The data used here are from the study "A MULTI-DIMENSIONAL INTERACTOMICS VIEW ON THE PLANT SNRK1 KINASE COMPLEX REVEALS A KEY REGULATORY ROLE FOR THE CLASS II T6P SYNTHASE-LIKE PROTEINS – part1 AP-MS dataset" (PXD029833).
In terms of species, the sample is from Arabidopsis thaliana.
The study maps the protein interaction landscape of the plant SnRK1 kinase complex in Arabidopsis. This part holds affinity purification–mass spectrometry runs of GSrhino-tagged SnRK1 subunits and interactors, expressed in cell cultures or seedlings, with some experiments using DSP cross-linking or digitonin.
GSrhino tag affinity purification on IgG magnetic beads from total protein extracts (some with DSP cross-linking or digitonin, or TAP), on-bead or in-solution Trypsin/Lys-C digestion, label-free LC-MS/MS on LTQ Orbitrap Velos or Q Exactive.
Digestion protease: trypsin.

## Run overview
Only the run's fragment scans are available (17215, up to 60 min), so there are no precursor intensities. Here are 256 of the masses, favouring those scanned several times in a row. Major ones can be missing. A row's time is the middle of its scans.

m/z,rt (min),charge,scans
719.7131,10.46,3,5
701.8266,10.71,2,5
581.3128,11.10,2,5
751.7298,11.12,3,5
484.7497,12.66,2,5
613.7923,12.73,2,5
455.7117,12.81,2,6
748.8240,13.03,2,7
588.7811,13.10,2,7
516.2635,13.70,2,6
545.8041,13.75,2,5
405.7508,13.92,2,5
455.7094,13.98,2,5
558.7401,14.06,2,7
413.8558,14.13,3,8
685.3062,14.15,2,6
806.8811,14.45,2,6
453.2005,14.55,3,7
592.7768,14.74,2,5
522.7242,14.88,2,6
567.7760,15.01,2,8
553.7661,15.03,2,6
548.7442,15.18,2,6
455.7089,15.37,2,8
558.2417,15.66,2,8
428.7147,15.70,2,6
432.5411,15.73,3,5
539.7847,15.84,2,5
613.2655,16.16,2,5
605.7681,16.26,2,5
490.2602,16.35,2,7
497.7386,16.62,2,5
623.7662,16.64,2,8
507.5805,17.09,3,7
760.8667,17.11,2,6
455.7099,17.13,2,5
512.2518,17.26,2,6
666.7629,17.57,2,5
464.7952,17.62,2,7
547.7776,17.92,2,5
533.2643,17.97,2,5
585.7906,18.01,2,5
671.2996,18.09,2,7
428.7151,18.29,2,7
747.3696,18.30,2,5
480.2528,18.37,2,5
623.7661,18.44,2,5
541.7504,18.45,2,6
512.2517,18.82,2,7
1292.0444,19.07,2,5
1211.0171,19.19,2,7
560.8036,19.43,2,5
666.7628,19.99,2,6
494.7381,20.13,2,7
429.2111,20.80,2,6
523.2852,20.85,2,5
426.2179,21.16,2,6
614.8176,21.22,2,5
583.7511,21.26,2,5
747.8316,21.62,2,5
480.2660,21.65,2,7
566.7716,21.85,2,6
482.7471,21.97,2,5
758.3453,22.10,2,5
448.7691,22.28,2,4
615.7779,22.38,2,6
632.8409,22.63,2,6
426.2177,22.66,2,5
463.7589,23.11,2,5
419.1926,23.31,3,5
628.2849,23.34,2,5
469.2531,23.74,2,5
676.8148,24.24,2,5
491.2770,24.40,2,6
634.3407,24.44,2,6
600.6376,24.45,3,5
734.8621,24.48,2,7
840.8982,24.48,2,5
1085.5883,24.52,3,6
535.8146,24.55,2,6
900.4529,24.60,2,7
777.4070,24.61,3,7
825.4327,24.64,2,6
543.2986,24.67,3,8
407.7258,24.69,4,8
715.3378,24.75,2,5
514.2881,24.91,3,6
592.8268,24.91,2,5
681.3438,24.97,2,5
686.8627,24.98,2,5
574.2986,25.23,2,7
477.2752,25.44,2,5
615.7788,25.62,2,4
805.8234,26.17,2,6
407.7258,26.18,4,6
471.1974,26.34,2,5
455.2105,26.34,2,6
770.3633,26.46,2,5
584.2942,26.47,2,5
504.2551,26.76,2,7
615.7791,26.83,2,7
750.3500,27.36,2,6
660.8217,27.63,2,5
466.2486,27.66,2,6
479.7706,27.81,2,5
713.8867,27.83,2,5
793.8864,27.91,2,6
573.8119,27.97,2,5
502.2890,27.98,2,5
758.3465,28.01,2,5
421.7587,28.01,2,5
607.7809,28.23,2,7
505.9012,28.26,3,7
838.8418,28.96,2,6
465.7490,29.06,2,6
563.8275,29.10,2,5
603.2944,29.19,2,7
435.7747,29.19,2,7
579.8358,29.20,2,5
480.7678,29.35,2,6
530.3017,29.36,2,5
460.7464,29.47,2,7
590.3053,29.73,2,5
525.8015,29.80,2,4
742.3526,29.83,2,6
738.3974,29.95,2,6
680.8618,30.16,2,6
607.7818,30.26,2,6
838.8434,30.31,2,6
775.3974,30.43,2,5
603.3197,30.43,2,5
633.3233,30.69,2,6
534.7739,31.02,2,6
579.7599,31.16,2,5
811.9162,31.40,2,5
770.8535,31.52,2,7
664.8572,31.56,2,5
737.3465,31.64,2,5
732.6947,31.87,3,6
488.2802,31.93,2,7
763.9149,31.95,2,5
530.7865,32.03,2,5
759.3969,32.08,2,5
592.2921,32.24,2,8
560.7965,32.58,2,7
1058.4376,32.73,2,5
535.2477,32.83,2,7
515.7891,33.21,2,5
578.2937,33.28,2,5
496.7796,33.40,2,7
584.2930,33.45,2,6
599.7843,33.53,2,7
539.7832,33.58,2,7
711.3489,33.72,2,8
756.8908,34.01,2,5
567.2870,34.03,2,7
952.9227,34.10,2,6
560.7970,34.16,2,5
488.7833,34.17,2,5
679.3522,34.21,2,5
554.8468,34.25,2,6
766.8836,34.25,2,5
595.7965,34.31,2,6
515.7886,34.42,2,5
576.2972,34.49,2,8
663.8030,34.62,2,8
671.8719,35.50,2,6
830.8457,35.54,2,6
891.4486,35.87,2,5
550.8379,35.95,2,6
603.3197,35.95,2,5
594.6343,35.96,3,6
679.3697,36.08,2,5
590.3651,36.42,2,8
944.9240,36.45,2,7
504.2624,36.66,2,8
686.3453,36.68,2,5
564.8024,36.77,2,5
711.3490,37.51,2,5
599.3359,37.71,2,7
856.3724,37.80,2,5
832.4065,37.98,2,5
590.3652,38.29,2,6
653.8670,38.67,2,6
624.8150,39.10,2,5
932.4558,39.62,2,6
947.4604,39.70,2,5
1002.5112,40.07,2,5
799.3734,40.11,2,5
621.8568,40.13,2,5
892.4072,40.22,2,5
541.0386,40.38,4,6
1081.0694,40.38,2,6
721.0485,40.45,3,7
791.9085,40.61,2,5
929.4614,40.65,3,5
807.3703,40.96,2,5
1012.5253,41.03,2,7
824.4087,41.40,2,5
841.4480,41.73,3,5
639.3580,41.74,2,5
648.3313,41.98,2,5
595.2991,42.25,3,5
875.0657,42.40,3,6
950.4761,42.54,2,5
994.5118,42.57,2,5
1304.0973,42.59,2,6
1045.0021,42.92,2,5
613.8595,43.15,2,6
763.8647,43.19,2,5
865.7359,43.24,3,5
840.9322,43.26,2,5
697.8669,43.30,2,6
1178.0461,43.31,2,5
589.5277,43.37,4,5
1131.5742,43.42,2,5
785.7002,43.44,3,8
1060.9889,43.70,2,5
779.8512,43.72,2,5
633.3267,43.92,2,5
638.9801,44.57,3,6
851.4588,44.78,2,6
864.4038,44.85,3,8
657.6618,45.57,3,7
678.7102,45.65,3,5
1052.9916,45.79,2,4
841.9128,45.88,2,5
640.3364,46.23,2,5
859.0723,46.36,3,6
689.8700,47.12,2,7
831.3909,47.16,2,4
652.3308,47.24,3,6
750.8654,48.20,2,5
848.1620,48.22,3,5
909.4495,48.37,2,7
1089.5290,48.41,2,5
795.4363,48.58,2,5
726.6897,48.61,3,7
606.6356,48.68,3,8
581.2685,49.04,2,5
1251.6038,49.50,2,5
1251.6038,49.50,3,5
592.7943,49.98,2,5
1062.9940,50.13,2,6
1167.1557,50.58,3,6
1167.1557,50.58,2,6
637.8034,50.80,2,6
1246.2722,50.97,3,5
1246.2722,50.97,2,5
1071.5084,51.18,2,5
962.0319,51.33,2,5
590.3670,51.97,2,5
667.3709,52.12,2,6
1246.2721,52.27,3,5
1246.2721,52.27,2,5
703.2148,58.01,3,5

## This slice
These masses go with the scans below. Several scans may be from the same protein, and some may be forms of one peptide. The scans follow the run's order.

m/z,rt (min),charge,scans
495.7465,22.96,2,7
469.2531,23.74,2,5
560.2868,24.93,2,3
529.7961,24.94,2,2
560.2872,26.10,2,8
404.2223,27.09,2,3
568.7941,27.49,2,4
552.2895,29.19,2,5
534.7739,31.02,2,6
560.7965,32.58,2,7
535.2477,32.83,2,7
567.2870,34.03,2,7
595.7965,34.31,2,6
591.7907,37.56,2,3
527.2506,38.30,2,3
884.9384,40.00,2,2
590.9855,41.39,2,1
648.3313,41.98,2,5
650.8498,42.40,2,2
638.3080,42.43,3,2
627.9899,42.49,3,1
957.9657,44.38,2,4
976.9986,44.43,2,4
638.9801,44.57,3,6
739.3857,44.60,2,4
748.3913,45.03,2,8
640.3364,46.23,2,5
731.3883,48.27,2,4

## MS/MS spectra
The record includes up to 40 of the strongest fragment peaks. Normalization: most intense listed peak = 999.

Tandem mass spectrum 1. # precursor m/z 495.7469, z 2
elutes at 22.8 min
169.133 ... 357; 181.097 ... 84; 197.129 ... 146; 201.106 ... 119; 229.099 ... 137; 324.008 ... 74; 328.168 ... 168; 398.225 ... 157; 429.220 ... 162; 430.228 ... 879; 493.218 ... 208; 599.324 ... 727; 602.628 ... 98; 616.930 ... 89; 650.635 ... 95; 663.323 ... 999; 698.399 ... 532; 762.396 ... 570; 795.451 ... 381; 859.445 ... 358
Candidate sequences: {"MPVGINM(+15.99)GR": 0.99}
Protein: Probable alpha,alpha-trehalose-phosphate synthase [UDP-forming] 7 (TPS7, Q9LMI0)
Peak annotations: 169.133: internal-PV-CO, 197.129: internal-PV, 201.106: a2, 229.099: b2, 328.168: b3, 398.225: y8-CH4SO^2, 429.220: y4-CH4SO, 430.228: y8^2, 493.218: y4, 599.324: y6-CH4SO, 663.323: y6, 762.396: y7, 795.451: y8-CH4SO, 859.445: y8

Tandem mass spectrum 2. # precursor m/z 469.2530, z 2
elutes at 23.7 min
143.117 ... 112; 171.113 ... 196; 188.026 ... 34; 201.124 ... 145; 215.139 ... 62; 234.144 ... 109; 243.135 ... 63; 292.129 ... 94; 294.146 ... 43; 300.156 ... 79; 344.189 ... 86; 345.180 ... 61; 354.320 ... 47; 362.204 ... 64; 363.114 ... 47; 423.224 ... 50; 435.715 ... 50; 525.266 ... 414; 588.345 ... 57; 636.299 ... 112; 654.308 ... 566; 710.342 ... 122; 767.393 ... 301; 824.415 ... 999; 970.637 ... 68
Candidate sequences: {"LGLEYQSK": 0.99}
Protein: Probable alpha,alpha-trehalose-phosphate synthase [UDP-forming] 7 (TPS7, Q9LMI0)
Peak annotations: 143.117: a2, 171.113: b2, 215.139: internal-LE-CO, 234.144: y2, 243.135: internal-LE, 292.129: internal-YQ, 300.156: internal-GLE, 344.189: y3-H2O, 345.180: y3-NH3, 362.204: y3, 525.266: y4, 636.299: y5-H2O, 654.308: y5, 767.393: y6, 824.415: y7

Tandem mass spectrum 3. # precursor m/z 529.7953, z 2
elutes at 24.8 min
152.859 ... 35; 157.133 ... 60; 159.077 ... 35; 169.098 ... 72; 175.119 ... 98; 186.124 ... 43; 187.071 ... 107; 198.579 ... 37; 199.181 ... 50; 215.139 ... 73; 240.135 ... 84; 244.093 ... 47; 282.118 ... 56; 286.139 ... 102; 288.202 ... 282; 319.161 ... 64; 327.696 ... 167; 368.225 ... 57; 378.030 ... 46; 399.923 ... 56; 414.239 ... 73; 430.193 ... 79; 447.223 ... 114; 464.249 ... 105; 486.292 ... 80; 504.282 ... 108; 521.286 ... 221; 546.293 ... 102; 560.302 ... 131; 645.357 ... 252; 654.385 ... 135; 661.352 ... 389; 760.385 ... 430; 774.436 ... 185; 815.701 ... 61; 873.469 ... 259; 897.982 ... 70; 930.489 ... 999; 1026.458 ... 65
Candidate sequences: {"KGIDVEEIR": 0.99}
Protein: Probable alpha,alpha-trehalose-phosphate synthase [UDP-forming] 7 (TPS7, Q9LMI0)
Peak annotations: 169.098: b2-NH3, 175.119: y1, 186.124: b2, 286.139: internal-GID, 288.202: y2, 414.239: b4, 521.286: parent-NH3^2, 546.293: y4, 645.357: y5, 760.385: y6, 873.469: y7, 930.489: y8

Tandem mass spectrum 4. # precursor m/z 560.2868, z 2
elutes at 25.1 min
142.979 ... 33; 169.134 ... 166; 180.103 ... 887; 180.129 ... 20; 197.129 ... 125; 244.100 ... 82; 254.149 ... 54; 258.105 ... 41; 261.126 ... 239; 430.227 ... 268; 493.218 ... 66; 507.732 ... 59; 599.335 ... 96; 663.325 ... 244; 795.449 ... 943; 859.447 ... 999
Compared with scan 1, the neutral mass is about 129.08 Da heavier. Shared peaks include that scan's y4, y6, y8 and y8^2.
Candidate sequences: {"IM(+15.99)PVGINM(+15.99)GR": 0.90}
Protein: Probable alpha,alpha-trehalose-phosphate synthase [UDP-forming] 7 (TPS7, Q9LMI0)
Peak annotations: 197.129: b2-CH4SO, 254.149: internal-PVG, 261.126: b2, 430.227: y8^2, 493.218: y4, 663.325: y6, 795.449: y8-CH4SO, 859.447: y8

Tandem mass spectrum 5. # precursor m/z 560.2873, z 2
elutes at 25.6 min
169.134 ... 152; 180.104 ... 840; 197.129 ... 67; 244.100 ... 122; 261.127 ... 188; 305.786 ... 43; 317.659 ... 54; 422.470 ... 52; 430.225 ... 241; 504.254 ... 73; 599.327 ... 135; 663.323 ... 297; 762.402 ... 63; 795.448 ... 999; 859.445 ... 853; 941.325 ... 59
The same precursor as scan 4 and at about the same time. Recurring here: scan 4's b2, y6, y8 and y8^2.
Candidate sequences: {"IM(+15.99)PVGINM(+15.99)GR": 0.90}
Protein: Probable alpha,alpha-trehalose-phosphate synthase [UDP-forming] 7 (TPS7, Q9LMI0)
Peak annotations: 197.129: b2-CH4SO, 261.127: b2, 430.225: y8^2, 599.327: y6-CH4SO, 663.323: y6, 795.448: y8-CH4SO, 859.445: y8

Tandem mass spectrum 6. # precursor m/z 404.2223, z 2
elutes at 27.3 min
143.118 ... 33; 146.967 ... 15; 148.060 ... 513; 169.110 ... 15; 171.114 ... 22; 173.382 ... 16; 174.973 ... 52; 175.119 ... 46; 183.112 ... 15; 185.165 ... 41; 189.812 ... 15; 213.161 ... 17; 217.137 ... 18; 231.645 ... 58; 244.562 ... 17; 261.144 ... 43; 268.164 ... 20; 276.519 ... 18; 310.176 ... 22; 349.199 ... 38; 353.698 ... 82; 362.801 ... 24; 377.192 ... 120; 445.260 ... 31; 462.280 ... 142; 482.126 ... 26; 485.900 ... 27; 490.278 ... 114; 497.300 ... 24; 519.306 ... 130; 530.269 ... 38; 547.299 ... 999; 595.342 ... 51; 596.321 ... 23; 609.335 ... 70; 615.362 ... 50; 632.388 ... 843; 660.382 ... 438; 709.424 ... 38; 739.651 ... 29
Candidate sequences: {"RGYIGLE": 0.90}
Protein: Probable alpha,alpha-trehalose-phosphate synthase [UDP-forming] 7 (TPS7, Q9LMI0) (or a close relative)
Peak annotations: 143.118: internal-IG-CO, 148.060: y1, 171.114: internal-IG, 261.144: y2, 349.199: a3, 377.192: b3, 462.280: a4, 490.278: b4, 519.306: a5, 530.269: b5-NH3, 547.299: b5, 632.388: a6, 660.382: b6

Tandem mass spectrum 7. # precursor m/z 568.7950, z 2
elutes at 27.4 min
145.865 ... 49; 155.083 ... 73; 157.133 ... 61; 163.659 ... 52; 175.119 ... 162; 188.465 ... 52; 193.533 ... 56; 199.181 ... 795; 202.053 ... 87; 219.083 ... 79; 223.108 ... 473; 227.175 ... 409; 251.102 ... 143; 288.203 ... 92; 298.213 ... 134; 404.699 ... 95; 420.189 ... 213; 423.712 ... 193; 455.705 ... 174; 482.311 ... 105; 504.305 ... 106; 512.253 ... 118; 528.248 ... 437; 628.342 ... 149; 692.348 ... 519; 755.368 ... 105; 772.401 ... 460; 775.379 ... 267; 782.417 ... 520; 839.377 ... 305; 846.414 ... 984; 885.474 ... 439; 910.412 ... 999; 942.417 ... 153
Candidate sequences: {"LLAM(+15.99)EQM(+15.99)LR": 0.99}
Protein: Probable alpha,alpha-trehalose-phosphate synthase [UDP-forming] 7 (TPS7, Q9LMI0)
Peak annotations: 175.119: y1, 199.181: a2, 227.175: b2, 288.203: y2, 298.213: b3, 420.189: y6^2, 423.712: y7-CH4SO^2, 455.705: y7^2, 512.253: y8^2, 628.342: y5-CH4SO, 692.348: y5, 775.379: y6-CH4SO, 839.377: y6, 846.414: y7-CH4SO, 910.412: y7

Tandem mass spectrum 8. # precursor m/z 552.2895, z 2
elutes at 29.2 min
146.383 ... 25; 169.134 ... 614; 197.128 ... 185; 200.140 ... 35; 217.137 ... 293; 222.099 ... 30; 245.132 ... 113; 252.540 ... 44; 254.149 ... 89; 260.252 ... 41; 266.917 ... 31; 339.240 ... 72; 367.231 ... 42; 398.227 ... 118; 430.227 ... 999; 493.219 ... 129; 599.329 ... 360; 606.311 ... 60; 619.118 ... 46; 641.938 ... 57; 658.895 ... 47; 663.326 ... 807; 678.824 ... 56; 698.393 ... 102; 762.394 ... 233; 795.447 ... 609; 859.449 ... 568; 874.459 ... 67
Relative to scan 4, this peptide measures about 15.99 Da lighter. Recurring here: scan 4's y4, y6, y8 and y8^2. Moved by the same mass: scan 4's b2 to 245.132.
Candidate sequences: {"IMPVGINM(+15.99)GR": 0.99}
Protein: Probable alpha,alpha-trehalose-phosphate synthase [UDP-forming] 7 (TPS7, Q9LMI0)
Peak annotations: 169.134: internal-PV-CO, 197.128: internal-PV, 217.137: a2, 245.132: b2, 254.149: internal-PVG, 398.227: y8-CH4SO^2, 430.227: y8^2, 493.219: y4, 599.329: y6-CH4SO, 663.326: y6, 698.393: y7-CH4SO, 762.394: y7, 795.447: y8-CH4SO, 859.449: y8

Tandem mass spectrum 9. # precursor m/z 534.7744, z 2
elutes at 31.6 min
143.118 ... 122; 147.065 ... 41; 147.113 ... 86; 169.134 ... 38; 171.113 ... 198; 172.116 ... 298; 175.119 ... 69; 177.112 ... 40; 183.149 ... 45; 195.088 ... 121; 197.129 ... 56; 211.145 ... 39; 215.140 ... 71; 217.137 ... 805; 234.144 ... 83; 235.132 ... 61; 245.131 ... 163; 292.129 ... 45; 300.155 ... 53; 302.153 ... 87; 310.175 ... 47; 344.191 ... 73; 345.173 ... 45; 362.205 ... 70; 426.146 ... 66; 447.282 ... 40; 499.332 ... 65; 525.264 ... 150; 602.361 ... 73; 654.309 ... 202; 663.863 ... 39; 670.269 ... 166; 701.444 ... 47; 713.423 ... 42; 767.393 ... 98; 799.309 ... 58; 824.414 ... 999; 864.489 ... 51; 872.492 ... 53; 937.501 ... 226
Relative to scan 2, the neutral mass is about 131.04 Da heavier. Recurring here: scan 2's y2, y3, y4, y5, y6 and y7. Moved by the same mass: scan 2's b2 to 302.153 (b3 here).
Candidate sequences: {"MLGLEYQSK": 0.99}
Protein: Probable alpha,alpha-trehalose-phosphate synthase [UDP-forming] 7 (TPS7, Q9LMI0)
Peak annotations: 143.118: internal-LG-CO, 147.113: y1, 171.113: internal-LG, 217.137: a2, 234.144: y2, 245.131: b2, 292.129: internal-YQ, 300.155: internal-GLE, 302.153: b3, 344.191: y3-H2O, 345.173: y3-NH3, 362.205: y3, 525.264: y4, 654.309: y5, 767.393: y6, 824.414: y7, 937.501: y8

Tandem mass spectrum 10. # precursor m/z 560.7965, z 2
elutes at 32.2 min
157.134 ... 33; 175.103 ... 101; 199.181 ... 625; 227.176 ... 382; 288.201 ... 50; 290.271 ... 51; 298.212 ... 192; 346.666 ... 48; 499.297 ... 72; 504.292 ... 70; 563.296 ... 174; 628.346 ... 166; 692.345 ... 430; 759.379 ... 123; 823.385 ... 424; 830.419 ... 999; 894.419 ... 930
Relative to scan 7, this peptide measures about 16.00 Da lighter. The peaks in common include that scan's b2, b3, y2 and y5. Moved by the same mass: that scan's y6 to 823.385, y7 to 894.419.
Candidate sequences: {"LLAMEQM(+15.99)LR": 0.99}
Protein: Probable alpha,alpha-trehalose-phosphate synthase [UDP-forming] 7 (TPS7, Q9LMI0)
Peak annotations: 199.181: a2, 227.176: b2, 288.201: y2, 298.212: b3, 499.297: y4-CH4SO, 563.296: y4, 628.346: y5-CH4SO, 692.345: y5, 759.379: y6-CH4SO, 823.385: y6, 830.419: y7-CH4SO, 894.419: y7

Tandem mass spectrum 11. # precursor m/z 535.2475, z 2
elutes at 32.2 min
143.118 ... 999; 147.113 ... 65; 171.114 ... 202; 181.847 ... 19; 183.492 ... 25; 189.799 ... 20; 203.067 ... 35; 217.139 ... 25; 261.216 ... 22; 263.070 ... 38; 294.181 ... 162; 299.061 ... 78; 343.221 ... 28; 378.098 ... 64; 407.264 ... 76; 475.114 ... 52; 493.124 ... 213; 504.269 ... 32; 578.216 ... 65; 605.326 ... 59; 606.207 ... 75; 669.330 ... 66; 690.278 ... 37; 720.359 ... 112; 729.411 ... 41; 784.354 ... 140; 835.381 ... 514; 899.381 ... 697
Candidate sequences: {"GIDDM(+15.99)DIFK": 0.99}
Protein: Probable alpha,alpha-trehalose-phosphate synthase [UDP-forming] 7 (TPS7, Q9LMI0) (or a close relative)
Peak annotations: 143.118: a2, 147.113: y1, 171.114: b2, 263.070: internal-DM(+15.99), 294.181: y2, 378.098: internal-DDM(+15.99), 407.264: y3, 493.124: internal-DDM(+15.99)D, 605.326: y5-CH4SO, 669.330: y5, 720.359: y6-CH4SO, 784.354: y6, 835.381: y7-CH4SO, 899.381: y7

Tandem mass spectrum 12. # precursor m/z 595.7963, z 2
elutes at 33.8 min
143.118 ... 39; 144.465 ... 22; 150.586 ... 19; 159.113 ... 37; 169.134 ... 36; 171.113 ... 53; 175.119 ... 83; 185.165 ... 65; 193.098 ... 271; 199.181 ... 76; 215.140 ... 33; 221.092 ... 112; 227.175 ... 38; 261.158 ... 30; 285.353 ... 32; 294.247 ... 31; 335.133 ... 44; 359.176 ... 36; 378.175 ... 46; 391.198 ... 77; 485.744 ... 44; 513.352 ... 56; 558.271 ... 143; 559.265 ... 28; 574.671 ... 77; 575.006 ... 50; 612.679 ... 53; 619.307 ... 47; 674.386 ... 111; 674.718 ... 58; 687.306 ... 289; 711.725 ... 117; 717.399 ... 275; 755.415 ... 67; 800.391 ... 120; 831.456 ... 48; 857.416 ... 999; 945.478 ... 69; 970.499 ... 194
Candidate sequences: {"GYIGLEYYGR": 0.99}
Protein: Probable alpha,alpha-trehalose-phosphate synthase [UDP-forming] 7 (TPS7, Q9LMI0) (or a close relative)
Peak annotations: 143.118: internal-IG-CO, 171.113: internal-IG, 175.119: y1, 193.098: a2, 221.092: b2, 378.175: y3-NH3, 391.198: b4, 558.271: y4, 687.306: y5, 800.391: y6, 857.416: y7, 970.499: y8

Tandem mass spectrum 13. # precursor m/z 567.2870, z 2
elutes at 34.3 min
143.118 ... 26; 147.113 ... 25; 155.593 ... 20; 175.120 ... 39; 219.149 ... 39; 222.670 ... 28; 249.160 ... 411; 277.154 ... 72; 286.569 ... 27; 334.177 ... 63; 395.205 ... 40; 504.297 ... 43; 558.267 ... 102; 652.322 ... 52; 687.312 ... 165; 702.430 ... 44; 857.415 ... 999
Relative to scan 12, this peptide measures about 57.02 Da lighter. The peaks in common include that scan's y1, y4, y5 and y7. Shifted by that mass: that scan's b4 to 334.177 (b3 here).
Candidate sequences: {"YIGLEYYGR": 0.99}
Protein: Probable alpha,alpha-trehalose-phosphate synthase [UDP-forming] 7 (TPS7, Q9LMI0) (or a close relative)
Peak annotations: 175.120: y1, 249.160: a2, 277.154: b2, 334.177: b3, 395.205: y3, 558.267: y4, 687.312: y5, 857.415: y7

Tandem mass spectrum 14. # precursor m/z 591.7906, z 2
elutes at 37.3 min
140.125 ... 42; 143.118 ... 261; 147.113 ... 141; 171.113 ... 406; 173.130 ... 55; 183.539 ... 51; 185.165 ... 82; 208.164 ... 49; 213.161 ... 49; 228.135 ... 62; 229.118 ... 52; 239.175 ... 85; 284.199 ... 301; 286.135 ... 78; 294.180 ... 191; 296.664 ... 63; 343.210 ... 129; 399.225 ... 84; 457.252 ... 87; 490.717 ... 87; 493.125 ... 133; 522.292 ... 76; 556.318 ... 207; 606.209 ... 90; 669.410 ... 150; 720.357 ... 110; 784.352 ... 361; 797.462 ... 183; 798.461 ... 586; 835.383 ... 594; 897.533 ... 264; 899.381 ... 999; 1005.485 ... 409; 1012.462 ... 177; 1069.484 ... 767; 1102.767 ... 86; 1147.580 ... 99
Against scan 11, this peptide measures about 113.09 Da heavier. Recurring here: that scan's y1, y2, y6 and y7. Moved by the same mass: that scan's b2 to 284.199 (b3 here).
Candidate sequences: {"LGIDDM(+15.99)DIFK": 0.99}
Protein: Probable alpha,alpha-trehalose-phosphate synthase [UDP-forming] 7 (TPS7, Q9LMI0) (or a close relative)
Peak annotations: 143.118: a2, 147.113: y1, 171.113: b2, 229.118: internal-ID, 284.199: b3, 294.180: y2, 399.225: b4, 493.125: internal-DDM(+15.99)D, 522.292: y4, 720.357: y6-CH4SO, 784.352: y6, 835.383: y7-CH4SO, 899.381: y7, 1005.485: y9-CH4SO, 1012.462: y8, 1069.484: y9

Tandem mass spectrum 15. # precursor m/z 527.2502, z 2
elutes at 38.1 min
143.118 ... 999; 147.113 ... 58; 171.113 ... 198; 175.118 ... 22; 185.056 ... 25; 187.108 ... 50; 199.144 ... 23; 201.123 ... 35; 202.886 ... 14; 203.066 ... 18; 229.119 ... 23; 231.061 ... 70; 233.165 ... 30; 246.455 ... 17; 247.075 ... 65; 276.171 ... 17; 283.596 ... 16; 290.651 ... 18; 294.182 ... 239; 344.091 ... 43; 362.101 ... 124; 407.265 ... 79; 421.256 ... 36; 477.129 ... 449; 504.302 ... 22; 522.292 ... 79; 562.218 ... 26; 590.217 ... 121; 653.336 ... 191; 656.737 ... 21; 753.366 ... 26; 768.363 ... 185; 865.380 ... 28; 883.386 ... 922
Compared with scan 11, the neutral mass is about 15.99 Da lighter. The peaks in common include that scan's b2, y1, y2 and y3. Moved by the same mass: that scan's y5 to 653.336, y6 to 768.363, y7 to 883.386.
Candidate sequences: {"GIDDMDIFK": 0.99}
Protein: Probable alpha,alpha-trehalose-phosphate synthase [UDP-forming] 7 (TPS7, Q9LMI0) (or a close relative)
Peak annotations: 143.118: a2, 147.113: y1, 171.113: b2, 201.123: internal-ID-CO, 203.066: internal-DD-CO, 229.119: internal-ID, 231.061: internal-DD, 247.075: internal-DM, 276.171: y2-H2O, 294.182: y2, 362.101: internal-DDM, 407.265: y3, 477.129: internal-DDMD, 522.292: y4, 653.336: y5, 768.363: y6, 865.380: y7-H2O, 883.386: y7

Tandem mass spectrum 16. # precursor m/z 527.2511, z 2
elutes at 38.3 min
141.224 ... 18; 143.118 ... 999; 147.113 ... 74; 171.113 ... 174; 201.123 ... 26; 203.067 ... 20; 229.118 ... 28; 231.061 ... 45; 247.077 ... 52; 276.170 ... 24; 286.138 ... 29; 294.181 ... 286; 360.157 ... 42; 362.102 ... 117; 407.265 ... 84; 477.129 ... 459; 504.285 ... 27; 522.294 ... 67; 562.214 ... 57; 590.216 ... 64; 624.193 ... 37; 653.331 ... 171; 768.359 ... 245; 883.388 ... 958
Same precursor as scan 15 and at about the same time. Recurring here: that scan's b2, y1, y2, y3, y4, y5, y6 and y7.
Candidate sequences: {"GIDDMDIFK": 0.99}
Protein: Probable alpha,alpha-trehalose-phosphate synthase [UDP-forming] 7 (TPS7, Q9LMI0) (or a close relative)
Peak annotations: 143.118: a2, 147.113: y1, 171.113: b2, 201.123: internal-ID-CO, 203.067: internal-DD-CO, 229.118: internal-ID, 231.061: internal-DD, 247.077: internal-DM, 276.170: y2-H2O, 286.138: b3, 294.181: y2, 360.157: internal-MDI, 362.102: internal-DDM, 407.265: y3, 477.129: internal-DDMD, 504.285: y4-H2O, 522.294: y4, 653.331: y5, 768.359: y6, 883.388: y7

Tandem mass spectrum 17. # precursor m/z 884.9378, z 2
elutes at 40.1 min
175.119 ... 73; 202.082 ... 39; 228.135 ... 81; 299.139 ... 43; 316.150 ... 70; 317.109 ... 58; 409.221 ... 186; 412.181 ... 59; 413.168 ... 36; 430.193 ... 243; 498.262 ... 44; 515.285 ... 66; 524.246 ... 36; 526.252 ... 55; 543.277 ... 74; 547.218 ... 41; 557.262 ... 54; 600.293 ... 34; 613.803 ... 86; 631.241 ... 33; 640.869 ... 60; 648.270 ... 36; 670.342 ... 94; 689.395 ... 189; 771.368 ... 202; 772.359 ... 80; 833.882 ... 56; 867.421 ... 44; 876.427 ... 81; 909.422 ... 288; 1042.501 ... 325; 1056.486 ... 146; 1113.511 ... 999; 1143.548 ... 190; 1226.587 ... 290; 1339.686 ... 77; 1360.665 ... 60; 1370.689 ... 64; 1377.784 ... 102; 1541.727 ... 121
Candidate sequences: {"LNSDLIGFHTFDYAR": 0.99}
Protein: Probable alpha,alpha-trehalose-phosphate synthase [UDP-forming] 7 (TPS7, Q9LMI0) (or a close relative)
Peak annotations: 175.119: y1, 202.082: internal-NS, 228.135: b2, 316.150: internal-SDL, 317.109: internal-NSD, 409.221: y3, 412.181: b4-H2O, 413.168: b4-NH3, 430.193: b4, 515.285: a5, 524.246: y4, 526.252: b5-NH3, 543.277: b5, 557.262: y9^2, 613.803: y10^2, 670.342: y11^2, 771.368: y13^2, 772.359: y6, 876.427: parent-NH3^2, 909.422: y7, 1056.486: y8, 1113.511: y9, 1226.587: y10, 1339.686: y11, 1360.665: b12, 1541.727: y13

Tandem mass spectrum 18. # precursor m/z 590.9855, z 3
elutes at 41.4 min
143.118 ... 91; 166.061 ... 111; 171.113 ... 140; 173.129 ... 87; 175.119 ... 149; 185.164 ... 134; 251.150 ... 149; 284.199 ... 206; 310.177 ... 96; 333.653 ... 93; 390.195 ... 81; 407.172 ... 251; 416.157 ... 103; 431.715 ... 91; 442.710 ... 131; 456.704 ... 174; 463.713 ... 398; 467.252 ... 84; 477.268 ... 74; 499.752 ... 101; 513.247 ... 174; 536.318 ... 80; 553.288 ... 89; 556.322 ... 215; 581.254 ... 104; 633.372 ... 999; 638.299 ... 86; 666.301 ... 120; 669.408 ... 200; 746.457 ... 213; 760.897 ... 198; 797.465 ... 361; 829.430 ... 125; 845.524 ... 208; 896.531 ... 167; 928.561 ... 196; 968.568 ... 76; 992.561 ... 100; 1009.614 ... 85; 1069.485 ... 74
Candidate sequences: {"IHDYHLM(+15.99)VLPTFLR": 0.99}
Protein: Probable alpha,alpha-trehalose-phosphate synthase [UDP-forming] 7 (TPS7, Q9LMI0) (or a close relative)
Peak annotations: 175.119: y1, 251.150: b2, 333.653: b5^2, 390.195: b6^2, 416.157: internal-HDY, 463.713: b7^2, 513.247: b8^2, 536.318: y4, 553.288: y13^3, 633.372: y5, 666.301: b5, 746.457: y6, 760.897: y12^2, 829.430: y13^2, 845.524: y7, 928.561: y8-CH4SO, 992.561: y8

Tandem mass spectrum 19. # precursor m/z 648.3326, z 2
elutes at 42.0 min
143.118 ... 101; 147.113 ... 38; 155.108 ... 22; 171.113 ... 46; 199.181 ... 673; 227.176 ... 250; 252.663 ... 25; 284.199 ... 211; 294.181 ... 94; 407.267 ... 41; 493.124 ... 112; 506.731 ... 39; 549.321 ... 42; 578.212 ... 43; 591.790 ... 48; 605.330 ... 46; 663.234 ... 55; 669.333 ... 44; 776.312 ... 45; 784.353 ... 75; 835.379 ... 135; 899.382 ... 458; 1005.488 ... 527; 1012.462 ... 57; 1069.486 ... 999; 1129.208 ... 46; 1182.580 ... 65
Against scan 14, this peptide measures about 113.08 Da heavier. Recurring here: that scan's y1, y2, y6, y7, y8 and y9. Moved by the same mass: scan 14's b2 to 284.199 (b3 here).
Candidate sequences: {"LLGIDDM(+15.99)DIFK": 0.99}
Protein: Probable alpha,alpha-trehalose-phosphate synthase [UDP-forming] 7 (TPS7, Q9LMI0)
Peak annotations: 143.118: internal-LG-CO, 147.113: y1, 171.113: internal-LG, 199.181: a2, 227.176: b2, 284.199: b3, 294.181: y2, 407.267: y3, 493.124: internal-DDM(+15.99)D, 506.731: y8^2, 591.790: y10^2, 605.330: y5-CH4SO, 669.333: y5, 784.353: y6, 835.379: y7-CH4SO, 899.382: y7, 1005.488: y9-CH4SO, 1012.462: y8, 1069.486: y9, 1182.580: y10

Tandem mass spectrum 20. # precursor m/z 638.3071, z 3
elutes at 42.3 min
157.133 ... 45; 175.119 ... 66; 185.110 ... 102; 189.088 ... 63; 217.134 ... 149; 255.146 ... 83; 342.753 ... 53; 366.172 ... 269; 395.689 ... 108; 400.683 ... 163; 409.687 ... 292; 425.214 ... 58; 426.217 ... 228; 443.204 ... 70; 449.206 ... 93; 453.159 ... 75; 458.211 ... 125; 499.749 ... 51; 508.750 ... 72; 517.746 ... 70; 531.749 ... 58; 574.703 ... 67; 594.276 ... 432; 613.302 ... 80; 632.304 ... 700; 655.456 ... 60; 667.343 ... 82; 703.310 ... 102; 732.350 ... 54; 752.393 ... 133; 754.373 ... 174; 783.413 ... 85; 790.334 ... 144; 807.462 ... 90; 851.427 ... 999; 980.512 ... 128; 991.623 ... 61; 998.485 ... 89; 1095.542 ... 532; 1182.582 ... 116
Candidate sequences: no peptide assigned

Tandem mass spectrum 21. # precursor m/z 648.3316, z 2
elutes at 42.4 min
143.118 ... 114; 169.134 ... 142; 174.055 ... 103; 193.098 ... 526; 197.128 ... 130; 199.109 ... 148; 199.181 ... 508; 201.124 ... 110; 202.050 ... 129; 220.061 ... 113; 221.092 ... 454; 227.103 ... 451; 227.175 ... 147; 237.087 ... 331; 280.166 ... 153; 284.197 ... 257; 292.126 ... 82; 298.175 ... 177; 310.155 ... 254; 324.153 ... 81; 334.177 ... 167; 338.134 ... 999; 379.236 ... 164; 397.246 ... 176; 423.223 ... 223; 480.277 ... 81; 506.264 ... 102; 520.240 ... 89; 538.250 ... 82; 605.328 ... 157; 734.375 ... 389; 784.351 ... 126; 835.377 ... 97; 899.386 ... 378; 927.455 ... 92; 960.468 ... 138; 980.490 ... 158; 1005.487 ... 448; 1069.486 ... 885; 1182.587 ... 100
Same precursor as scan 19 and at about the same time. The peaks in common include scan 19's b2, b3, y6, y7, y9 and y10.
Candidate sequences: {"LLGIDDM(+15.99)DIFK": 0.99}
Protein: Probable alpha,alpha-trehalose-phosphate synthase [UDP-forming] 7 (TPS7, Q9LMI0)
Peak annotations: 199.181: a2, 227.175: b2, 284.197: b3, 605.328: y5-CH4SO, 784.351: y6, 835.377: y7-CH4SO, 899.386: y7, 1005.487: y9-CH4SO, 1069.486: y9, 1182.587: y10

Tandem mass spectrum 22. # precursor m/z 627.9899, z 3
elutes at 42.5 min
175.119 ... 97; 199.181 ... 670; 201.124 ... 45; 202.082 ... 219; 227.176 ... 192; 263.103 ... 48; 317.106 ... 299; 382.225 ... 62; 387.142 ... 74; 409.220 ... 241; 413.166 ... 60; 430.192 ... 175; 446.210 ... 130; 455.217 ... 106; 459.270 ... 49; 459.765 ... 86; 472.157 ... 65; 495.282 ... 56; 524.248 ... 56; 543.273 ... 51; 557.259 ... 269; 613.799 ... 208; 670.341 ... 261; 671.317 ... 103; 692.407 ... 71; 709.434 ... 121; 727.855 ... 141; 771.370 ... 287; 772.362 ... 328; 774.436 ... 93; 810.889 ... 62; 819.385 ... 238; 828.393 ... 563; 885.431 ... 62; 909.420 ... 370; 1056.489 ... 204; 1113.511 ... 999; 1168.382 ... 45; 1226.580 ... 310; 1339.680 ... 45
Relative to scan 17, the neutral mass is about 113.09 Da heavier. The peaks in common include scan 17's y8, y9, y9^2, y10, y10^2, y11, y11^2 and y13^2. Moved by the same mass: scan 17's b4 to 543.273 (b5 here).
Candidate sequences: {"LLNSDLIGFHTFDYAR": 0.99}
Protein: Probable alpha,alpha-trehalose-phosphate synthase [UDP-forming] 7 (TPS7, Q9LMI0) (or a close relative)
Peak annotations: 175.119: y1, 199.181: a2, 202.082: internal-NS, 227.176: b2, 263.103: internal-FD, 317.106: internal-NSD, 409.220: y3, 430.192: internal-LNSD, 446.210: y7-H2O^2, 455.217: y7^2, 524.248: y4, 543.273: b5, 557.259: y9^2, 613.799: y10^2, 670.341: y11^2, 671.317: y5, 727.855: y12^2, 771.370: y13^2, 772.362: y6, 819.385: y14-H2O^2, 828.393: y14^2, 909.420: y7, 1056.489: y8, 1113.511: y9, 1226.580: y10, 1339.680: y11

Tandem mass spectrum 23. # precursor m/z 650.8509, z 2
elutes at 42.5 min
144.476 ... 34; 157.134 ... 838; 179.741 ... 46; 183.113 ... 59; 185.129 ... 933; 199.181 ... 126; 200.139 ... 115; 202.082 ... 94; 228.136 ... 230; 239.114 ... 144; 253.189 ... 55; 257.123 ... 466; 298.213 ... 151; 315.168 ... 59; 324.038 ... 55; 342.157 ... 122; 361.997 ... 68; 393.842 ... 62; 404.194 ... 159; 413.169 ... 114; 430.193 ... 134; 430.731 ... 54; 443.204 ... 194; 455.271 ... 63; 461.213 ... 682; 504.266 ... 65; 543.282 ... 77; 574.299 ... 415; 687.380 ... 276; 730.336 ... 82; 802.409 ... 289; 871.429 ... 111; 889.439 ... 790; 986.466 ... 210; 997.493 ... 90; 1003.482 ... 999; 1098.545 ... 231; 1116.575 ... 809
Candidate sequences: {"ALLNSDLIGFHT": 0.99}
Protein: Probable alpha,alpha-trehalose-phosphate synthase [UDP-forming] 7 (TPS7, Q9LMI0) (or a close relative)
Peak annotations: 157.134: a2, 185.129: b2, 200.139: internal-LN-CO, 202.082: internal-NS, 228.136: internal-LN, 239.114: y2-H2O, 257.123: y2, 298.213: b3, 315.168: internal-LNS, 342.157: internal-GFH, 404.194: y3, 430.193: internal-LNSD, 443.204: y4-H2O, 461.213: y4, 574.299: y5, 687.380: y6, 802.409: y7, 871.429: y8-H2O, 889.439: y8, 986.466: y9-NH3, 1003.482: y9, 1116.575: y10

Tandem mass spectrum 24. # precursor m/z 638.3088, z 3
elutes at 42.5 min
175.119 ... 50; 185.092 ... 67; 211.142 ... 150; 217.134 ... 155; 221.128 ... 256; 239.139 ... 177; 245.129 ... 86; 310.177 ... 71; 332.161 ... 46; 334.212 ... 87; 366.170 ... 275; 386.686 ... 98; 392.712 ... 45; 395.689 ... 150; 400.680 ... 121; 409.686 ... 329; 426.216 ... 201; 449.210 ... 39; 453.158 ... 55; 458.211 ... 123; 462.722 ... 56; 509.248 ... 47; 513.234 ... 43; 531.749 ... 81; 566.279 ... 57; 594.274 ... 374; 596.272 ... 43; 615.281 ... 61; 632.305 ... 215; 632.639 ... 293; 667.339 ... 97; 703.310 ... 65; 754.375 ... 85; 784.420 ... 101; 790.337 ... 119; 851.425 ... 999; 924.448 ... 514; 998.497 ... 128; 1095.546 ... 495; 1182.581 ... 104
Candidate sequences: not identified

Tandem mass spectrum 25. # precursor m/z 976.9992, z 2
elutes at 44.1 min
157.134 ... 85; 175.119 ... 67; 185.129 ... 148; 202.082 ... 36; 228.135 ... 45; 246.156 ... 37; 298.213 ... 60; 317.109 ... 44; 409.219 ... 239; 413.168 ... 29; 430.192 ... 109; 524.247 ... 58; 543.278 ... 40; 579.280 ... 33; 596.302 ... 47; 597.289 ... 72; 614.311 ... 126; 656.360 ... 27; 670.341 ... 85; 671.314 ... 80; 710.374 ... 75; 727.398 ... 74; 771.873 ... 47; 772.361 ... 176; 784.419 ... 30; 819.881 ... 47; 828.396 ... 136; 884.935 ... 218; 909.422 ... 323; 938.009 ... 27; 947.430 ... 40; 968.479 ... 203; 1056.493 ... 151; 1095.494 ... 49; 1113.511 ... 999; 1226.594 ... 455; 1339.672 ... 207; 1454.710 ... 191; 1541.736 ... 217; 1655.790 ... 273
Against scan 22, this peptide measures about 71.04 Da heavier. Recurring here: that scan's y6, y7, y8, y9, y10, y11, y11^2 and y14^2. Moved by the same mass: scan 22's b2 to 298.213 (b3 here), b5 to 614.311 (b6 here).
Candidate sequences: {"ALLNSDLIGFHTFDYAR": 0.99}
Protein: Probable alpha,alpha-trehalose-phosphate synthase [UDP-forming] 7 (TPS7, Q9LMI0) (or a close relative)
Peak annotations: 157.134: a2, 175.119: y1, 185.129: b2, 202.082: internal-NS, 228.135: internal-LN, 246.156: y2, 298.213: b3, 317.109: internal-NSD, 409.219: y3, 430.192: internal-LNSD, 524.247: y4, 596.302: b6-H2O, 597.289: b6-NH3, 614.311: b6, 670.341: y11^2, 671.314: y5, 710.374: b7-NH3, 727.398: b7, 772.361: y6, 819.881: y14-NH3^2, 828.396: y14^2, 884.935: y15^2, 909.422: y7, 968.479: parent-NH3^2, 1056.493: y8, 1095.494: y9-H2O, 1113.511: y9, 1226.594: y10, 1339.672: y11, 1454.710: y12, 1541.736: y13, 1655.790: y14

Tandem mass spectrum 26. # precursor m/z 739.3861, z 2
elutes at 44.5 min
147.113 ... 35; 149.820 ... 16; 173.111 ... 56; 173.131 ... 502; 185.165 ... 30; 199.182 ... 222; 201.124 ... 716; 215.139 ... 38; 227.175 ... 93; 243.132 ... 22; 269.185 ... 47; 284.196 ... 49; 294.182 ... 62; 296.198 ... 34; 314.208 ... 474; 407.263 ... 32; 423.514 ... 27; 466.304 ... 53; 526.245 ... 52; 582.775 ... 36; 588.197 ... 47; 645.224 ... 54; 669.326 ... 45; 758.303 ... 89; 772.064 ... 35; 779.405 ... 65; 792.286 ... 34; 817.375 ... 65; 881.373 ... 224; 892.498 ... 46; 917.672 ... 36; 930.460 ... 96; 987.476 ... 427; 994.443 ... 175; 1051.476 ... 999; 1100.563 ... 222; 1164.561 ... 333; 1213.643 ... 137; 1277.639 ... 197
Candidate sequences: {"TVLLGIDD(-18.01)M(+15.99)DIFK": 0.45, "TVLLGID(-18.01)DM(+15.99)DIFK": 0.40, "something unlisted": 0.15}
Too few site-determining ions to place the modification firmly.
Protein: Probable alpha,alpha-trehalose-phosphate synthase [UDP-forming] 7 (TPS7, Q9LMI0)
Peak annotations for the leading candidate: 147.113: y1, 173.131: a2, 199.182: internal-LL-CO, 201.124: b2, 227.175: internal-LL, 284.196: internal-LLG, 294.182: y2, 296.198: b3-H2O, 314.208: b3, 407.263: y3, 466.304: b5-H2O, 526.245: y9^2, 582.775: y10^2, 669.326: y5, 817.375: y7-CH4SO, 881.373: y7, 930.460: y8-CH4SO, 987.476: y9-CH4SO, 994.443: y8, 1051.476: y9, 1100.563: y10-CH4SO, 1164.561: y10, 1213.643: y11-CH4SO, 1277.639: y11

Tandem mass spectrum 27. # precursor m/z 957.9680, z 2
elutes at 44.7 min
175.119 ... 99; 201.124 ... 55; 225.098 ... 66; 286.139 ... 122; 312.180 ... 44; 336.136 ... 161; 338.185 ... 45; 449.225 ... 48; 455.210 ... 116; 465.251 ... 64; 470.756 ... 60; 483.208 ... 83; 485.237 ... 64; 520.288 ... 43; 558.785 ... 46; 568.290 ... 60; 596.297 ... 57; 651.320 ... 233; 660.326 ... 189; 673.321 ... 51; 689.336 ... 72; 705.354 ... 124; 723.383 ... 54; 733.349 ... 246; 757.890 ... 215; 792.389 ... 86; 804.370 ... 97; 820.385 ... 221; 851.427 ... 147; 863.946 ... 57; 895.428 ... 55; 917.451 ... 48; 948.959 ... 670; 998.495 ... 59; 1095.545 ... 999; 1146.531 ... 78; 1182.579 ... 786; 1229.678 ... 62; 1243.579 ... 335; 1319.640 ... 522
Candidate sequences: {"MGFFLHSPFPSSEIYR": 0.99}
Protein: Probable alpha,alpha-trehalose-phosphate synthase [UDP-forming] 7 (TPS7, Q9LMI0)
Peak annotations: 175.119: y1, 225.098: internal-HS, 336.136: b3, 338.185: y2, 455.210: a4, 465.251: internal-GFFL, 483.208: b4, 596.297: b5, 651.320: y11-H2O^2, 660.326: y11^2, 705.354: a6, 733.349: b6, 792.389: a7, 820.385: b7, 851.427: y7, 863.946: y14^2, 917.451: b8, 948.959: parent-H2O^2, 998.495: y8, 1095.545: y9, 1182.579: y10, 1319.640: y11

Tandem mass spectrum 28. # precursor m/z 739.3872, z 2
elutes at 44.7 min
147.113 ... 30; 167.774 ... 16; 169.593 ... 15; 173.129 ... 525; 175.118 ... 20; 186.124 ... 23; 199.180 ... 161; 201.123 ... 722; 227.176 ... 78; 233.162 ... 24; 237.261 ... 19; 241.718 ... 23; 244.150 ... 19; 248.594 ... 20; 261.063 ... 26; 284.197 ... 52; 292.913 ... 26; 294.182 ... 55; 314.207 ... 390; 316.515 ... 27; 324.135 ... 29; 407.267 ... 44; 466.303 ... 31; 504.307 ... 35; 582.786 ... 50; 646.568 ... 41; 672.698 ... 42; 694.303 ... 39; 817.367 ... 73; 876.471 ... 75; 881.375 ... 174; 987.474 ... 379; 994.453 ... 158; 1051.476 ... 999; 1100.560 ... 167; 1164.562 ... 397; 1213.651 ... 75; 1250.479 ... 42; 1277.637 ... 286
Candidate sequences: {"TVLLGIDD(-18.01)M(+15.99)DIFK": 0.30, "TVLLGIDDM(+15.99)D(-18.01)IFK": 0.30, "TVLLGID(-18.01)DM(+15.99)DIFK": 0.30}
Too few site-determining ions to place the modification firmly.
Protein: Probable alpha,alpha-trehalose-phosphate synthase [UDP-forming] 7 (TPS7, Q9LMI0)
Peak annotations for the leading candidate: 147.113: y1, 173.129: a2, 199.180: internal-LL-CO, 201.123: b2, 227.176: internal-LL, 284.197: internal-LLG, 294.182: y2, 314.207: b3, 407.267: y3, 466.303: b5-H2O, 582.786: y10^2, 881.375: y7, 987.474: y9-CH4SO, 994.453: y8, 1051.476: y9, 1100.560: y10-CH4SO, 1164.562: y10, 1213.651: y11-CH4SO, 1277.637: y11

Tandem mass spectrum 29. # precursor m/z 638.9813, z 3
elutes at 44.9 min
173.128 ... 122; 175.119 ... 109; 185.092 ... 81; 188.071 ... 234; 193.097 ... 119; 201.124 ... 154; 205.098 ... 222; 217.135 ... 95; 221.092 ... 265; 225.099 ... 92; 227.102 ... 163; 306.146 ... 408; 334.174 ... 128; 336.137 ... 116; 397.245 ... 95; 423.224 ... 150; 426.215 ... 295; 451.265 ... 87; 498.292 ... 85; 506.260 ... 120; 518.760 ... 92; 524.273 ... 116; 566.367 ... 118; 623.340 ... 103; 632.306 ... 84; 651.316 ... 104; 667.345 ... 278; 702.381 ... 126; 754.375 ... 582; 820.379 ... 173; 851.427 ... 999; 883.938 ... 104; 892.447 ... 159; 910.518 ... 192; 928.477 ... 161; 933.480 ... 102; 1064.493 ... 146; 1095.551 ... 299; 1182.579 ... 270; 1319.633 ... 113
The same neutral mass as scan 27, in a different charge state and at about the same time. The peaks in common include that scan's b3, b7, y1, y7, y9, y10 and y11.
Candidate sequences: {"MGFFLHSPFPSSEIYR": 0.99}
Protein: Probable alpha,alpha-trehalose-phosphate synthase [UDP-forming] 7 (TPS7, Q9LMI0)
Peak annotations: 175.119: y1, 185.092: internal-SP, 205.098: internal-GF, 225.099: internal-HS, 334.174: y5^2, 336.137: b3, 426.215: y7^2, 451.265: y3, 651.316: y11-H2O^2, 667.345: y5, 754.375: y6, 820.379: b7, 851.427: y7, 883.938: y15-NH3^2, 892.447: y15^2, 1064.493: b9, 1095.551: y9, 1182.579: y10, 1319.633: y11

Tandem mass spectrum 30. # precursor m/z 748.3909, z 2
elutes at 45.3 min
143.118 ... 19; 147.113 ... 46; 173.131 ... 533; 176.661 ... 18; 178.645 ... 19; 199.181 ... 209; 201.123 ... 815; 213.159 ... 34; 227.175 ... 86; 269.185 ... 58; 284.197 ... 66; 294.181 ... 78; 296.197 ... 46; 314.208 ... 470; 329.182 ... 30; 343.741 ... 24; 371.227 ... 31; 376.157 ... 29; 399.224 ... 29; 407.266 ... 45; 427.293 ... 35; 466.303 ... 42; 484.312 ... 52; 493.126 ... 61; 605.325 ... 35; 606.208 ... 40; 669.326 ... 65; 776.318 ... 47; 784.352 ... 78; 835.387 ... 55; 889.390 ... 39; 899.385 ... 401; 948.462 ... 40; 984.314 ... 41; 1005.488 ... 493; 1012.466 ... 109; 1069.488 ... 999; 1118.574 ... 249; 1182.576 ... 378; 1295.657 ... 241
Compared with scan 19, the neutral mass is about 200.12 Da heavier. The peaks in common include that scan's y2, y3, y5, y6, y7, y8, y9 and y10. Moved by the same mass: that scan's b2 to 427.293 (b4 here), b3 to 484.312 (b5 here).
Candidate sequences: {"TVLLGIDDM(+15.99)DIFK": 0.99}
Protein: Probable alpha,alpha-trehalose-phosphate synthase [UDP-forming] 7 (TPS7, Q9LMI0)
Peak annotations: 147.113: y1, 173.131: a2, 199.181: internal-LL-CO, 201.123: b2, 213.159: internal-VL, 227.175: internal-LL, 284.197: internal-LLG, 294.181: y2, 296.197: b3-H2O, 314.208: b3, 376.157: internal-M(+15.99)DI, 399.224: internal-LGID, 407.266: y3, 427.293: b4, 466.303: b5-H2O, 484.312: b5, 493.126: internal-DDM(+15.99)D, 605.325: y5-CH4SO, 669.326: y5, 784.352: y6, 835.387: y7-CH4SO, 899.385: y7, 948.462: y8-CH4SO, 1005.488: y9-CH4SO, 1012.466: y8, 1069.488: y9, 1118.574: y10-CH4SO, 1182.576: y10, 1295.657: y11

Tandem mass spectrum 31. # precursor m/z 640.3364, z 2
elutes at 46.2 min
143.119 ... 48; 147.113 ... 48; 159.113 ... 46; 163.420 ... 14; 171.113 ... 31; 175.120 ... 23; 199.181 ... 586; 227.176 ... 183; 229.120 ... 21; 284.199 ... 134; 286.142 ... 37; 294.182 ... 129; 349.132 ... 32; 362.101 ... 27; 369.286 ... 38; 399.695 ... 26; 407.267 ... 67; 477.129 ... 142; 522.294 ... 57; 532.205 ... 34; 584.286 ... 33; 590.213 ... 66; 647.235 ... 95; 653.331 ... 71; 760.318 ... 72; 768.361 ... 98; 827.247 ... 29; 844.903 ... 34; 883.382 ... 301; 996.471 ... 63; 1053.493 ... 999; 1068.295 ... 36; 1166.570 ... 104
Relative to scan 21, the neutral mass is about 15.99 Da lighter. The peaks in common include scan 21's b2 and b3. Moved by the same mass: that scan's y6 to 768.361, y7 to 883.382, y9 to 1053.493, y10 to 1166.570.
Candidate sequences: {"LLGIDDMDIFK": 0.99}
Protein: Probable alpha,alpha-trehalose-phosphate synthase [UDP-forming] 7 (TPS7, Q9LMI0)
Peak annotations: 143.119: internal-LG-CO, 147.113: y1, 171.113: internal-LG, 199.181: a2, 227.176: b2, 229.120: internal-ID, 284.199: b3, 286.142: internal-GID, 294.182: y2, 362.101: internal-DDM, 407.267: y3, 477.129: internal-DDMD, 522.294: y4, 653.331: y5, 768.361: y6, 883.382: y7, 996.471: y8, 1053.493: y9, 1166.570: y10

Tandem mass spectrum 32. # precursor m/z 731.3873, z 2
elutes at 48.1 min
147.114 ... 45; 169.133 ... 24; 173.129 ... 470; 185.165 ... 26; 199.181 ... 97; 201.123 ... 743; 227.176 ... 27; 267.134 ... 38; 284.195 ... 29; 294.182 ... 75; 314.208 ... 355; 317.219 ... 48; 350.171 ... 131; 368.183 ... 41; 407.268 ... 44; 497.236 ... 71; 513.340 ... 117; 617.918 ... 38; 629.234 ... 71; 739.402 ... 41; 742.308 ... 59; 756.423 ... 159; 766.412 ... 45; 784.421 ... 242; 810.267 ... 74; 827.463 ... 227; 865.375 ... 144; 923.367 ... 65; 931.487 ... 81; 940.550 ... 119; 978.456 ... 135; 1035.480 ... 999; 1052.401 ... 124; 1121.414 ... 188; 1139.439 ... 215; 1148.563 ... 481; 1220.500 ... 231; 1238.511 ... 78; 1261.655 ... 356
Candidate sequences: {"TVLLGIDDMD(-18.01)IFK": 0.30, "TVLLGID(-18.01)DMDIFK": 0.30, "TVLLGIDD(-18.01)MDIFK": 0.30}
Too few site-determining ions to place the modification firmly.
Protein: Probable alpha,alpha-trehalose-phosphate synthase [UDP-forming] 7 (TPS7, Q9LMI0)
Peak annotations for the leading candidate: 147.114: y1, 173.129: a2, 199.181: internal-LL-CO, 201.123: b2, 227.176: internal-LL, 284.195: internal-LLG, 294.182: y2, 314.208: b3, 407.268: y3, 827.463: b8, 865.375: y7, 978.456: y8, 1035.480: y9, 1148.563: y10, 1261.655: y11

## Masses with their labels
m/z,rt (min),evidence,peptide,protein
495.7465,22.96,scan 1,MPVGINM(+15.99)GR,TPS7
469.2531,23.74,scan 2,LGLEYQSK,TPS7
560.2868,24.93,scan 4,IM(+15.99)PVGINM(+15.99)GR,TPS7
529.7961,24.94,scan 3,KGIDVEEIR,TPS7
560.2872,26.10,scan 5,IM(+15.99)PVGINM(+15.99)GR,TPS7
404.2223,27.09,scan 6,RGYIGLE,TPS7 (or a close relative)
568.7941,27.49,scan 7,LLAM(+15.99)EQM(+15.99)LR,TPS7
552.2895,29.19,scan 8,IMPVGINM(+15.99)GR,TPS7
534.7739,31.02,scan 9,MLGLEYQSK,TPS7
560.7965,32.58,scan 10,LLAMEQM(+15.99)LR,TPS7
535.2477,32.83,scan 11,GIDDM(+15.99)DIFK,TPS7 (or a close relative)
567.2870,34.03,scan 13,YIGLEYYGR,TPS7 (or a close relative)
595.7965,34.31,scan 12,GYIGLEYYGR,TPS7 (or a close relative)
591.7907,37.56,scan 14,LGIDDM(+15.99)DIFK,TPS7 (or a close relative)
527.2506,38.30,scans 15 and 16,GIDDMDIFK,TPS7 (or a close relative)
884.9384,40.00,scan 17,LNSDLIGFHTFDYAR,TPS7 (or a close relative)
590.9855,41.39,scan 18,IHDYHLM(+15.99)VLPTFLR,TPS7 (or a close relative)
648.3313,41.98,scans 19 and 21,LLGIDDM(+15.99)DIFK,TPS7
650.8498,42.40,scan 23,ALLNSDLIGFHT,TPS7 (or a close relative)
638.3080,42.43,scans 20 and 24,unknown,-
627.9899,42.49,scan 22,LLNSDLIGFHTFDYAR,TPS7 (or a close relative)
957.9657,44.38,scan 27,MGFFLHSPFPSSEIYR,TPS7
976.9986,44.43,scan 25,ALLNSDLIGFHTFDYAR,TPS7 (or a close relative)
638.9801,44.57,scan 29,MGFFLHSPFPSSEIYR,TPS7
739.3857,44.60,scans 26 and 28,TVLLGIDD(-18.01)M(+15.99)DIFK (site uncertain),TPS7
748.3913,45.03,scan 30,TVLLGIDDM(+15.99)DIFK,TPS7
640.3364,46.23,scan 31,LLGIDDMDIFK,TPS7
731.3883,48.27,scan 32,TVLLGIDDMD(-18.01)IFK (site uncertain),TPS7

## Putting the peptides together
- Scans 1, 2, 3, 4, 5, 6, 7, 8, 9, 10, 11, 12, 13, 14, 15, 16, 17, 18, 19, 21, 22, 23, 25, 26, 27, 28, 29, 30, 31 and 32: 19 peptides of Probable alpha,alpha-trehalose-phosphate synthase [UDP-forming] 7 (TPS7, Q9LMI0). These scans cover residues 202-215, 223-238, 249-265, 274-293, 299-308, 333-345, 351-359 and 380-388 of its 851 residues. 10 of the peptides could also come from a close relative.